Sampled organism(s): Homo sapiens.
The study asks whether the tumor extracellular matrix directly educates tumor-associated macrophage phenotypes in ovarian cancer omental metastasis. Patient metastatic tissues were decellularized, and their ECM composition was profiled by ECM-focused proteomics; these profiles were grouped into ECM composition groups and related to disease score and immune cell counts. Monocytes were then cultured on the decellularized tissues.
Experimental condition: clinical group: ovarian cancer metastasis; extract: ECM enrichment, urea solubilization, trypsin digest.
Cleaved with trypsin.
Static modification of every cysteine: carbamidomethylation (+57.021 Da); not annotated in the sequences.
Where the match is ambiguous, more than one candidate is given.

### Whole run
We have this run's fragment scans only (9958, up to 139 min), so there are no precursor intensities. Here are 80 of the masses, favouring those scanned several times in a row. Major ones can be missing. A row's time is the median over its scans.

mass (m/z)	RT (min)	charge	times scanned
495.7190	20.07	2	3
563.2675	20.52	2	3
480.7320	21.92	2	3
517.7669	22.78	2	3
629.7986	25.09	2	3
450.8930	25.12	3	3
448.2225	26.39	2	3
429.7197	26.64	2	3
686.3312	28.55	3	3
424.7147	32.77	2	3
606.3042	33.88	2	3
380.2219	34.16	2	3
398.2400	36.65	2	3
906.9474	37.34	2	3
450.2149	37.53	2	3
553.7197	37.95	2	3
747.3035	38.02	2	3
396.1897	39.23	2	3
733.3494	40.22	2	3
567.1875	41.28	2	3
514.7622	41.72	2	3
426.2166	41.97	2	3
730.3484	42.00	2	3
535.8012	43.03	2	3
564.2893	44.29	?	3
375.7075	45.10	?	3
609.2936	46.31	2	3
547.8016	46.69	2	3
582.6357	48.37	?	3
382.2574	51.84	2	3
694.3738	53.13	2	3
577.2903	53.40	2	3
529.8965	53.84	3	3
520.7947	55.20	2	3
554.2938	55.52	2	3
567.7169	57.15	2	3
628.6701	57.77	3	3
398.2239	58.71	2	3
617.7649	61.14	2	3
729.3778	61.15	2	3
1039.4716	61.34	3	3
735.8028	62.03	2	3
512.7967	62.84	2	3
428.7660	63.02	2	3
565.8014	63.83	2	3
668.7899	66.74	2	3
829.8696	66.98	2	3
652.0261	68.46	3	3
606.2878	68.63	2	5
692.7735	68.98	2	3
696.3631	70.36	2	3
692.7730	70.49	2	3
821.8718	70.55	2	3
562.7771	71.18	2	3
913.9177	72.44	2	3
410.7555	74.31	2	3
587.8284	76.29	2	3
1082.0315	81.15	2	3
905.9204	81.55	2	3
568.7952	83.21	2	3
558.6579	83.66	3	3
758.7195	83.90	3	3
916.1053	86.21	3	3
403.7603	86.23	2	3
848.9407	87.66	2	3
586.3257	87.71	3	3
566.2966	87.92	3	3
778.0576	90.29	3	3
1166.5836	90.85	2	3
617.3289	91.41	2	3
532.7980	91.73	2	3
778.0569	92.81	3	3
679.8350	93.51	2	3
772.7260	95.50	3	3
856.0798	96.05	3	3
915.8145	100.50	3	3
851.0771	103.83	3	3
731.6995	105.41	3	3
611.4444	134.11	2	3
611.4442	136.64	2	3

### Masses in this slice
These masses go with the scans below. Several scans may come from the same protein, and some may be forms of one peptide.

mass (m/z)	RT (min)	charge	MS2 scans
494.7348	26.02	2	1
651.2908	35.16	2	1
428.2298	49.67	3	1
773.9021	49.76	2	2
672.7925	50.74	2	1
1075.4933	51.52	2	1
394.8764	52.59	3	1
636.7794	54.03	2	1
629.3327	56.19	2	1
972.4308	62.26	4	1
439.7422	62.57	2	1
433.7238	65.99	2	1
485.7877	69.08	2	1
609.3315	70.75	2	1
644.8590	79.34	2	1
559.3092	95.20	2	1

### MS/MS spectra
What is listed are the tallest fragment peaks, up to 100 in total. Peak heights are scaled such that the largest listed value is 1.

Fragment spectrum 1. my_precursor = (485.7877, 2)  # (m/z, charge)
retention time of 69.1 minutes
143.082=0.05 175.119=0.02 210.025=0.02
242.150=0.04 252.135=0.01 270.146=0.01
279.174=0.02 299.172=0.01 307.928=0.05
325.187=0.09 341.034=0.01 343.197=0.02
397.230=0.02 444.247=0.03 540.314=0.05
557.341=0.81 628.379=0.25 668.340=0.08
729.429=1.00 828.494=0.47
Annotated peaks: 175.12: y1 +R, 557.34: y5, 279.17: y5(2+), 628.38: y6 +A, 729.43: y7 +T, 828.49: y8 +V, 143.08: b1 +(carb)-V, 242.15: b2 +V, 343.20: b3 +T, 540.31: y5-NH3, 325.19: b3-H2O, 252.14: TAP-H2O internal, 270.15: TAP internal
Leading candidate: (carb)-VVTAPATIR
Estimated probability: 85%
Source protein: Matrix-remodeling-associated protein 5 (MXRA5, Q9NR99)

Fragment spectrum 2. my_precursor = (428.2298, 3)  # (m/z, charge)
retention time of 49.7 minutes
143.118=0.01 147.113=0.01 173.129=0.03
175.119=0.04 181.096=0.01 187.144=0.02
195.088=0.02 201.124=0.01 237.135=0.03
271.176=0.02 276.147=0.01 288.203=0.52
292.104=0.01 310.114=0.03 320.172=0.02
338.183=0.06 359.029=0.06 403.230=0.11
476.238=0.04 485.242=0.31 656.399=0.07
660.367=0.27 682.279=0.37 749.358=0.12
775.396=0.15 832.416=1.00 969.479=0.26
Annotated peaks: 175.12: y1 +R, 288.20: y2 +I, 403.23: y3 +D, 660.37: y6 +GSL, 775.40: y7 +N(deam), 832.42: y8 +G, 969.48: y9 +H, 485.24: y9(2+), 271.18: y2-NH3, 476.24: y9-H2O(2+), 749.36: b8-H2O, 187.14: a2, 173.13: TV-CO internal, 195.09: HG internal, 201.12: TV internal, 237.14: VH internal, 310.11: HGN(deam) internal, 320.17: TVH-H2O internal, 338.18: TVH internal
Leading candidate: ITVHGN(deam)GSLDIR
Estimated probability: 99%
Source protein: Matrix-remodeling-associated protein 5 (MXRA5, Q9NR99)

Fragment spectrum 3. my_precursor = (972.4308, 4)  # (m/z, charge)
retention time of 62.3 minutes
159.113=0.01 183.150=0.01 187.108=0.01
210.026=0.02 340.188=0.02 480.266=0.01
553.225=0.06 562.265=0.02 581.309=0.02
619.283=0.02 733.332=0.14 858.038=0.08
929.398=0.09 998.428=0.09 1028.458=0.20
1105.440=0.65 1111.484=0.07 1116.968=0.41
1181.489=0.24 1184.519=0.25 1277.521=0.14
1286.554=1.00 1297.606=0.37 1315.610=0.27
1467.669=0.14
Annotated peaks: 562.27: y5, 619.28: y6 +G, 733.33: y7 +N, 1105.44: y10 +PCD, 553.23: y10(2+), 1277.52: y12 +AT, 1116.97: y21(2+), 1181.49: y22(2+) +E, 1286.55: y24(2+) +PL, 858.04: y24(3+), 187.11: b2 +SV, 929.40: b8, 1028.46: b9 +V, 1315.61: b12 +SSL, 1184.52: b11-H2O, 1297.61: b12-H2O, 159.11: a2, 340.19: PLE internal
Leading candidate: SVVCMTNHVSSLPLEGCGNNRPAEATPCDNGPCTGK
Estimated probability: 90%
Source protein: Thrombospondin type-1 domain-containing protein 4 (THSD4, Q6ZMP0)

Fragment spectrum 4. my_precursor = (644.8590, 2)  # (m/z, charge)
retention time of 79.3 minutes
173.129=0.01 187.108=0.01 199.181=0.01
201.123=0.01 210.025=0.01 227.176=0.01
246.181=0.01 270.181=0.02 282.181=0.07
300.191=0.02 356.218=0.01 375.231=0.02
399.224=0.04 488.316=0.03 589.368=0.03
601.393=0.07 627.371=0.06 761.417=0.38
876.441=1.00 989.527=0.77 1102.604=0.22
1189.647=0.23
Annotated peaks: 375.23: y3 +TVR, 488.32: y4 +L, 589.37: y5 +T, 761.42: y7 +N(deam)G, 876.44: y8 +D, 989.53: y9 +L, 1102.60: y10 +L, 1189.65: y11 +S, 187.11: b2 +VS, 300.19: b3 +L, 282.18: b3-H2O, 173.13: SL-CO internal, 199.18: LL-CO internal, 201.12: SL internal, 227.18: LL internal
Leading candidate: VSLLDN(deam)GTLTVR
Estimated probability: 95%
Source protein: Matrix-remodeling-associated protein 5 (MXRA5, Q9NR99)

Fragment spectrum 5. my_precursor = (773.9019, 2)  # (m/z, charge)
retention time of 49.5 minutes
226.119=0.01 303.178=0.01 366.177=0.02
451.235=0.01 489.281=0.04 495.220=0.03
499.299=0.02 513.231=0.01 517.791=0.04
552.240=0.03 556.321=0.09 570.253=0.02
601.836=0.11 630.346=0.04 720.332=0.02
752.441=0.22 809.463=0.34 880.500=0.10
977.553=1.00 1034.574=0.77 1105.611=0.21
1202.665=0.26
Annotated peaks: 303.18: y3 +GAR, 499.30: y5 +PV, 556.32: y6 +G, 752.44: y8 +PV, 809.46: y9 +G, 880.50: y10 +A, 977.55: y11 +P, 489.28: y11(2+), 1034.57: y12 +G, 517.79: y12(2+), 1105.61: y13 +A, 1202.67: y14 +P, 601.84: y14(2+), 630.35: y15(2+) +G, 513.23: b6, 570.25: b7 +G, 495.22: b6-H2O, 552.24: b7-H2O, 720.33: b9-H2O, 226.12: GPA internal
Leading candidate: GETGPAGPAGPVGPVGAR
Estimated probability: 99%
Source protein: Collagen alpha-1(I) chain (COL1A1, P02452)

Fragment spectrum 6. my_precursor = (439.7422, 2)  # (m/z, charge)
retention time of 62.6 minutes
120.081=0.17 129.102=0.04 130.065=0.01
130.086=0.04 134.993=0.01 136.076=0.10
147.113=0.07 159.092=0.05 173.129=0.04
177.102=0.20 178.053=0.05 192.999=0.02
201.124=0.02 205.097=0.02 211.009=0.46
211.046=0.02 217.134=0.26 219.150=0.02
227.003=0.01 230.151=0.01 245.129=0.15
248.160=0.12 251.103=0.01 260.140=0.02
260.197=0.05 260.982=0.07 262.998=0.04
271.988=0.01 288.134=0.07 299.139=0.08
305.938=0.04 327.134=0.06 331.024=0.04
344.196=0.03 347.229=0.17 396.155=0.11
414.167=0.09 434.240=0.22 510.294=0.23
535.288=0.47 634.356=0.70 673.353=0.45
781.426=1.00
Annotated peaks: 147.11: y1 +K, 248.16: y2 +T, 434.24: y3 +W, 535.29: y4 +T, 634.36: y5 +V, 781.43: y6 +F, 245.13: b2 +PF, 344.20: b3 +V, 129.10: y1-H2O, 130.09: y1-NH3, 230.15: y2-H2O, 217.13: a2, 173.13: VT-CO internal, 201.12: VT internal, 260.14: TW-CO internal, 288.13: TW internal, 120.08: imm F, 159.09: imm W
Leading candidate: PFVTWTK
Estimated probability: 99%
Source protein: Matrix-remodeling-associated protein 5 (MXRA5, Q9NR99)

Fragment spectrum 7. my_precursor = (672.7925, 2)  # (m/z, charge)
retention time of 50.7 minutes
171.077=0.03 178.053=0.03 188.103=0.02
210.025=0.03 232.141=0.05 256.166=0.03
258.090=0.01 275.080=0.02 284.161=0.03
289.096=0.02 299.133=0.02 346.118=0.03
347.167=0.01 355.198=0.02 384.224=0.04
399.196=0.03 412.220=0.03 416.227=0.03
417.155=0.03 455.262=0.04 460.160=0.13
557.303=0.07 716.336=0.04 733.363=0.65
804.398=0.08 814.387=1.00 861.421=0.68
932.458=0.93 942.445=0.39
Annotated peaks: 232.14: y2 +GR, 347.17: y3 +D, 557.30: y5 +PI, 814.39: y7 +PC, 942.45: y9 +GA, 275.08: b2 +(carb)-AC, 460.16: b4 +QG, 346.12: CQG internal, 417.16: CQGA internal
Leading candidate: (carb)-ACQGAPCPIDGR
Estimated probability: 90%
Source protein: Thrombospondin-2 (THBS2, P35442)

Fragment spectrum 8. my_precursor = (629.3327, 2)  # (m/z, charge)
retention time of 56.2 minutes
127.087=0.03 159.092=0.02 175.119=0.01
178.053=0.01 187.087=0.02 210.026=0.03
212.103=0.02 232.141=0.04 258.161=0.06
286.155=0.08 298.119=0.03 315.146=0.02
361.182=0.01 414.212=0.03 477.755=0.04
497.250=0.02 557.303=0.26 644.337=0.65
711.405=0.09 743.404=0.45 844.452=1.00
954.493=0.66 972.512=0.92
Annotated peaks: 175.12: y1 +R, 232.14: y2 +G, 361.18: y3 +E, 557.30: y5 +PV, 644.34: y6 +S, 743.40: y7 +V, 844.45: y8 +T, 972.51: y9 +Q, 286.16: b2 +VW, 414.21: b3 +Q, 954.49: y9-H2O, 477.76: y9-H2O(2+), 497.25: b4-H2O, 258.16: a2, 315.15: WQ internal, 159.09: imm W
Leading candidate: VWQTVSPVEGR
Estimated probability: 99%
Source protein: Matrix-remodeling-associated protein 5 (MXRA5, Q9NR99)

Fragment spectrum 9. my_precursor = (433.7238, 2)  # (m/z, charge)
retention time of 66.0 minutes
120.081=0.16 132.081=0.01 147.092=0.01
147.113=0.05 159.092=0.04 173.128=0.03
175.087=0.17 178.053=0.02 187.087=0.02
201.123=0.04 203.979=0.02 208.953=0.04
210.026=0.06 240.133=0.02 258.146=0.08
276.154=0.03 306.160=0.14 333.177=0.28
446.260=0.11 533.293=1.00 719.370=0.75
Annotated peaks: 147.11: y1 +K, 276.15: y2 +E, 333.18: y3 +G, 446.26: y4 +L, 533.29: y5 +S, 719.37: y6 +W, 258.15: y2-H2O, 306.16: a2, 173.13: SL-CO internal, 201.12: SL internal, 120.08: imm F, 159.09: imm W
Leading candidate: FWSLGEK
Estimated probability: 99%
Source protein: Matrix-remodeling-associated protein 5 (MXRA5, Q9NR99)

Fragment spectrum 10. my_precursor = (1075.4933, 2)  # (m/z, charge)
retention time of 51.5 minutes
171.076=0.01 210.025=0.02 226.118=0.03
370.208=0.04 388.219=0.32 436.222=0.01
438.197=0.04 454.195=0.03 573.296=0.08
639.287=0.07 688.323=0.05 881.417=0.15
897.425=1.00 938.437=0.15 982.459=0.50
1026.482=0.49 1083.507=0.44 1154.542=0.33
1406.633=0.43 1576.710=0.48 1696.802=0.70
Annotated peaks: 388.22: y4, 573.30: y6 +GQ, 688.32: y7 +D, 1026.48: y11, 1083.51: y12 +G, 1154.54: y13 +A, 1696.80: y19, 897.43: y20(2+) +P, 982.46: y22(2+) +P(ox)G, 454.20: b5, 370.21: y4-H2O, 171.08: P(ox)G internal, 226.12: GPA internal, 438.20: P(ox)GPP(ox)G internal
Leading candidate: GEP(ox)GPP(ox)GPAGFAGPP(ox)GADGQP(ox)GAK
Estimated probability: 35%
Source protein: Collagen alpha-1(I) chain (COL1A1, P02452), if the peptide is right

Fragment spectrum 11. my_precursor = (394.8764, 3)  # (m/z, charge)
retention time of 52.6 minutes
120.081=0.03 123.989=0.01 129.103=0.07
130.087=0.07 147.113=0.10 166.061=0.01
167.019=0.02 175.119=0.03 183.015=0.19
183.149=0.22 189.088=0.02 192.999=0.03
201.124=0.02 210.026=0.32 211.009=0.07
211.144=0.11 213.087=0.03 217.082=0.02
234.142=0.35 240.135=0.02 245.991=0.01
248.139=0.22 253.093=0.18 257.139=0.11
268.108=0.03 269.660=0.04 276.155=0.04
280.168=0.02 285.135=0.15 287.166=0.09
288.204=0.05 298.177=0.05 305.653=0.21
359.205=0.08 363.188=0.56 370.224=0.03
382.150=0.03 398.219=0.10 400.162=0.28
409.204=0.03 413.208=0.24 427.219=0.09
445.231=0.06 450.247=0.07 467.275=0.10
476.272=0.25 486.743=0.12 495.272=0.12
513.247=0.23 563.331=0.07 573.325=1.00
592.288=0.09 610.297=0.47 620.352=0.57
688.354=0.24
Annotated peaks: 147.11: y1 +K, 276.16: y2 +E, 363.19: y3 +S, 476.27: y4 +I, 573.33: y5 +P, 287.17: y5(2+), 688.35: y6 +D, 413.21: y7(2+) +H, 486.74: y8(2+) +F, 211.14: b2 +PI, 495.27: b4 +FH, 248.14: b4(2+), 610.30: b5 +D, 305.65: b5(2+), 129.10: y1-H2O, 130.09: y1-NH3, 592.29: b5-H2O, 445.23: b8-H2O(2+), 183.15: a2, 467.28: a4, 189.09: SE-CO internal, 201.12: IS internal, 213.09: DP internal, 217.08: SE internal, 253.09: HD internal, 257.14: FH-CO internal, 280.17: PIS-H2O internal, 285.14: FH internal, 298.18: PIS internal, 398.22: IFH internal, 400.16: FHD internal, 427.22: PISE internal, 513.25: IFHD internal, 120.08: imm F
Leading candidate: PIFHDPISEK
Estimated probability: 99%
Source protein: Matrix-remodeling-associated protein 5 (MXRA5, Q9NR99)

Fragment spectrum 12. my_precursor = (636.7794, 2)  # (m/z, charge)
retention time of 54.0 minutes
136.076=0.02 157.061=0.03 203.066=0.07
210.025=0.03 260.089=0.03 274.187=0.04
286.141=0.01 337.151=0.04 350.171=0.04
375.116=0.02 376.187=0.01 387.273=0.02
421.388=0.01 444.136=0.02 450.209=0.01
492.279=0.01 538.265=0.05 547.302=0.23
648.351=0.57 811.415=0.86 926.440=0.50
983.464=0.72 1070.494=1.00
Annotated peaks: 274.19: y2 +VR, 387.27: y3 +L, 547.30: y4 +C, 648.35: y5 +T, 811.42: y6 +Y, 926.44: y7 +N(deam), 983.46: y8 +G, 1070.49: y9 +S, 203.07: b2 +SD, 444.14: b5-H2O, 260.09: DSG internal, 375.12: DSGN(deam) internal, 136.08: imm Y
Leading candidate: SDSGN(deam)YTCLVR
Estimated probability: 99%
Source protein: Matrix-remodeling-associated protein 5 (MXRA5, Q9NR99)

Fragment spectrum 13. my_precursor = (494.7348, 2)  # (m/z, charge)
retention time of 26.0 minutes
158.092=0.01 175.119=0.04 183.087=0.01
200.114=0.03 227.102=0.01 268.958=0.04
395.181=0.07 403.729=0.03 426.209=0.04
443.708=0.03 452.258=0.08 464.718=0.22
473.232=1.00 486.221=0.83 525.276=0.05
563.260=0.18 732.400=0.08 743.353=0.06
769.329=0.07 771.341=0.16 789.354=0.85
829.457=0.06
Annotated peaks: 175.12: y1 +R, 563.26: y4 +VCE, 789.35: y6 +PE, 395.18: y6(2+), 200.11: b1 +(carb)-R, 426.21: b3 +PE, 525.28: b4 +V, 158.09: y1-NH3, 771.34: y6-H2O, 486.22: parent-NH3(2+), 227.10: PE internal
Leading candidate: (carb)-RPEVCER
Estimated probability: 90%
Source protein: Thrombospondin-2 (THBS2, P35442)

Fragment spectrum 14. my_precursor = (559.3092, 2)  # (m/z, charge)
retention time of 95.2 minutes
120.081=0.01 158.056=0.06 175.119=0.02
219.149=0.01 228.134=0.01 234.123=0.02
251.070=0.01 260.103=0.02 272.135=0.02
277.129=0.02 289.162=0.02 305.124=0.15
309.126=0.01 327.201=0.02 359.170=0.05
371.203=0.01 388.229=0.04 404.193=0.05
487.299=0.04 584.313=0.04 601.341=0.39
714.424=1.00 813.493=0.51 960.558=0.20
Annotated peaks: 175.12: y1 +R, 289.16: y2 +N, 388.23: y3 +V, 487.30: y4 +V, 601.34: y5 +N, 714.42: y6 +I, 813.49: y7 +V, 960.56: y8 +F, 158.06: b1 +(carb)-N, 305.12: b2 +F, 404.19: b3 +V, 272.14: y2-NH3, 371.20: y3-NH3, 584.31: y5-NH3, 277.13: a2, 228.13: IN internal, 327.20: VIN internal, 120.08: imm F
Leading candidate: (carb)-NFVINVVNR
Estimated probability: 90%
Source protein: Collagen alpha-2(VI) chain (COL6A2, P12110)

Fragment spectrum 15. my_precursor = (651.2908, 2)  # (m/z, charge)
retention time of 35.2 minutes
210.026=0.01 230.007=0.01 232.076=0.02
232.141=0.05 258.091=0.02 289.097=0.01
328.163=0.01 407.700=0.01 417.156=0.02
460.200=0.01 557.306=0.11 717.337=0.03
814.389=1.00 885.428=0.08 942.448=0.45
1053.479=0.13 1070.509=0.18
Compared with scan 7, the neutral mass is about 43.00 Da lighter. The peaks in common include that scan's y2, y5, y7 and y9. Shifted by that mass: that scan's b2 to 232.08, b4 to 417.16.
Annotated peaks: 232.14: y2 +GR, 557.31: y5 +PID, 717.34: y6 +C, 814.39: y7 +P, 407.70: y7(2+), 885.43: y8 +A, 942.45: y9 +G, 1070.51: y10 +Q, 232.08: b2 +AC, 417.16: b4 +QG, 1053.48: y10-NH3, 258.09: PC internal, 289.10: CQ internal
Leading candidate: ACQGAPCPIDGR
Estimated probability: 99%
Source protein: Thrombospondin-2 (THBS2, P35442)

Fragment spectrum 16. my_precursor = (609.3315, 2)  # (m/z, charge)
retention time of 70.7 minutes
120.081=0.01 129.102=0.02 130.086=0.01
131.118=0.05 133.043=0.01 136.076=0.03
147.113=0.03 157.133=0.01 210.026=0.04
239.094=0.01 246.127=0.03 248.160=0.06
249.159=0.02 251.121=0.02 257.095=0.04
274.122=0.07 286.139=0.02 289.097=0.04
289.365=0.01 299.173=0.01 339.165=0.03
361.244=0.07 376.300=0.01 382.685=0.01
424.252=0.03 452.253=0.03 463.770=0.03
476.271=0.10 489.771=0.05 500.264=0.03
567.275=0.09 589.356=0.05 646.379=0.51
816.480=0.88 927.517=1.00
Annotated peaks: 147.11: y1 +K, 248.16: y2 +T, 361.24: y3 +L, 476.27: y4 +N(deam), 589.36: y5 +L, 646.38: y6 +G, 816.48: y8 +GL, 274.12: b2 +LC, 129.10: y1-H2O, 130.09: y1-NH3, 927.52: y9-NH3, 463.77: y9-H2O(2+), 246.13: a2, 286.14: GLN(deam) internal, 289.10: CQ internal, 299.17: QGL internal, 133.04: imm C(cam)
Leading candidate: LCQGLGLN(deam)LTK
Estimated probability: 99%
Source protein: L-amino-acid oxidase (IL4I1, Q96RQ9)

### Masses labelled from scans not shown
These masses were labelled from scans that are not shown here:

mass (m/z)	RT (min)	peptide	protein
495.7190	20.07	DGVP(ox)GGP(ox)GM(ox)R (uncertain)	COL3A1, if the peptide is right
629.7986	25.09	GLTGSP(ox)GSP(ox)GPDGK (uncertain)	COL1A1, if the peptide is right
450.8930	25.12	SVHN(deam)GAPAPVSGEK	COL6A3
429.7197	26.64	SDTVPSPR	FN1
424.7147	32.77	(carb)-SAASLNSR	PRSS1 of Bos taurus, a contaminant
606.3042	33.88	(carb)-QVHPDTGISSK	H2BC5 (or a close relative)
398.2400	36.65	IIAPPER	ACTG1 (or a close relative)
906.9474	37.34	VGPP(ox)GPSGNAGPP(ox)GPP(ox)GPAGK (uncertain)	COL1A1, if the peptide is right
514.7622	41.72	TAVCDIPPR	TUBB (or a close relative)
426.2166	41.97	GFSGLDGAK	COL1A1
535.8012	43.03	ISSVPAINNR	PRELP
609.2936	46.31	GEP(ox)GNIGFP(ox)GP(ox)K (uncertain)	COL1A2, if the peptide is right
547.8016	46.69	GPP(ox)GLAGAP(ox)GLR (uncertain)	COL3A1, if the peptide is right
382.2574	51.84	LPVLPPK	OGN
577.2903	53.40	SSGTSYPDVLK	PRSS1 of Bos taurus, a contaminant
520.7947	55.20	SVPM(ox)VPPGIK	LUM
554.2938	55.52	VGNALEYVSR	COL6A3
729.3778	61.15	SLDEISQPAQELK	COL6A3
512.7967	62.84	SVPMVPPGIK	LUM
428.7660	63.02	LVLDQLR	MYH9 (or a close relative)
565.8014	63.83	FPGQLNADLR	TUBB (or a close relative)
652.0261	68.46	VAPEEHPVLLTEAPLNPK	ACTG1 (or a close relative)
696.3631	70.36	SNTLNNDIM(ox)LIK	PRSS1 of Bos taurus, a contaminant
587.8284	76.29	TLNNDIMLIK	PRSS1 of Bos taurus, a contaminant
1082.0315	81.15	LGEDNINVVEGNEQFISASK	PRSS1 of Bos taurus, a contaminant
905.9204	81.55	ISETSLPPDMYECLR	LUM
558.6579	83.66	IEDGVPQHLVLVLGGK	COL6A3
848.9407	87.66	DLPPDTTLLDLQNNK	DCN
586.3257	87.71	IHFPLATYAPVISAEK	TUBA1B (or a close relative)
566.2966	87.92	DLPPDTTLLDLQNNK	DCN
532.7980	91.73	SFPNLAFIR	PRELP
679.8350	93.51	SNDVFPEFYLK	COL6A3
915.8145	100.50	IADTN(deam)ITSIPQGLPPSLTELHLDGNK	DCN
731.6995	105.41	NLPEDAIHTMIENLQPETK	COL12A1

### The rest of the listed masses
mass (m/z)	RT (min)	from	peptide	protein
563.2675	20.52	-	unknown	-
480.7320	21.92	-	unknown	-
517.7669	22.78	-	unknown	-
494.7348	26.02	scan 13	(carb)-RPEVCER	THBS2
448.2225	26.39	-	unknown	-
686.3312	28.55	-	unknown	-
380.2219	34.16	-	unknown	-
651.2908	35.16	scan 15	ACQGAPCPIDGR	THBS2
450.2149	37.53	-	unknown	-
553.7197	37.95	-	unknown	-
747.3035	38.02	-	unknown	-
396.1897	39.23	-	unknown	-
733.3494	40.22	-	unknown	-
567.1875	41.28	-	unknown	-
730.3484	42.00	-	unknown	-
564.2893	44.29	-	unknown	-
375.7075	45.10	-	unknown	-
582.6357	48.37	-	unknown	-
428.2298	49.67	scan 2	ITVHGN(deam)GSLDIR	MXRA5
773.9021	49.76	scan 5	GETGPAGPAGPVGPVGAR	COL1A1
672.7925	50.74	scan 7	(carb)-ACQGAPCPIDGR	THBS2
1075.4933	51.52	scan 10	GEP(ox)GPP(ox)GPAGFAGPP(ox)GADGQP(ox)GAK (only a guess)	COL1A1, if the peptide is right
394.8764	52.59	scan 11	PIFHDPISEK	MXRA5
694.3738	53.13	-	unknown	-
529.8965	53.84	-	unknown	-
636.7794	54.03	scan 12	SDSGN(deam)YTCLVR	MXRA5
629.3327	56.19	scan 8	VWQTVSPVEGR	MXRA5
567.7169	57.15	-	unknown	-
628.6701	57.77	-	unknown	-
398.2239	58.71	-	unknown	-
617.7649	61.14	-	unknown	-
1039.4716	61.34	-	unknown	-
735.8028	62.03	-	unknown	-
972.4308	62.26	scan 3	SVVCMTNHVSSLPLEGCGNNRPAEATPCDNGPCTGK	THSD4
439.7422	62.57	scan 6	PFVTWTK	MXRA5
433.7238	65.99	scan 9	FWSLGEK	MXRA5
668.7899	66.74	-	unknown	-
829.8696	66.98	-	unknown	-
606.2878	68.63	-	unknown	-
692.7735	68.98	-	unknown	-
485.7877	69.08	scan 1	(carb)-VVTAPATIR	MXRA5
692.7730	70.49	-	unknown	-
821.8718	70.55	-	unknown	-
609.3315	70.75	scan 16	LCQGLGLN(deam)LTK	IL4I1
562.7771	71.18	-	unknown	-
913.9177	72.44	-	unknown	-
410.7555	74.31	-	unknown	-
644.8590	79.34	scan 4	VSLLDN(deam)GTLTVR	MXRA5
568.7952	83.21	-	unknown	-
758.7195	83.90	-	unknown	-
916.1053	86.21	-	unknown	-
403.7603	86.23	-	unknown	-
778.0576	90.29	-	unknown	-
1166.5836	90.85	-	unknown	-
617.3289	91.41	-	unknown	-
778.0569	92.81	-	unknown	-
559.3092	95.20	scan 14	(carb)-NFVINVVNR	COL6A2
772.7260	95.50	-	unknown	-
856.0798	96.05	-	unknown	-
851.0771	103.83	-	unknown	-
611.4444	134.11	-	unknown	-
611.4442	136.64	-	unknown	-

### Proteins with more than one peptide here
- Scans 1, 2, 4, 6, 8, 9, 11 and 12: 8 peptides of Matrix-remodeling-associated protein 5 (MXRA5, Q9NR99). These scans cover residues 1846-1852, 1883-1889, 1991-2001, 2341-2349, 2411-2421, 2495-2506, 2542-2551 and 2688-2699 of its 2828 residues.
- Scans 7, 13 and 15: 2 peptides of Thrombospondin-2 (THBS2, P35442). These scans cover residues 262-268 and 485-496 of its 1172 residues.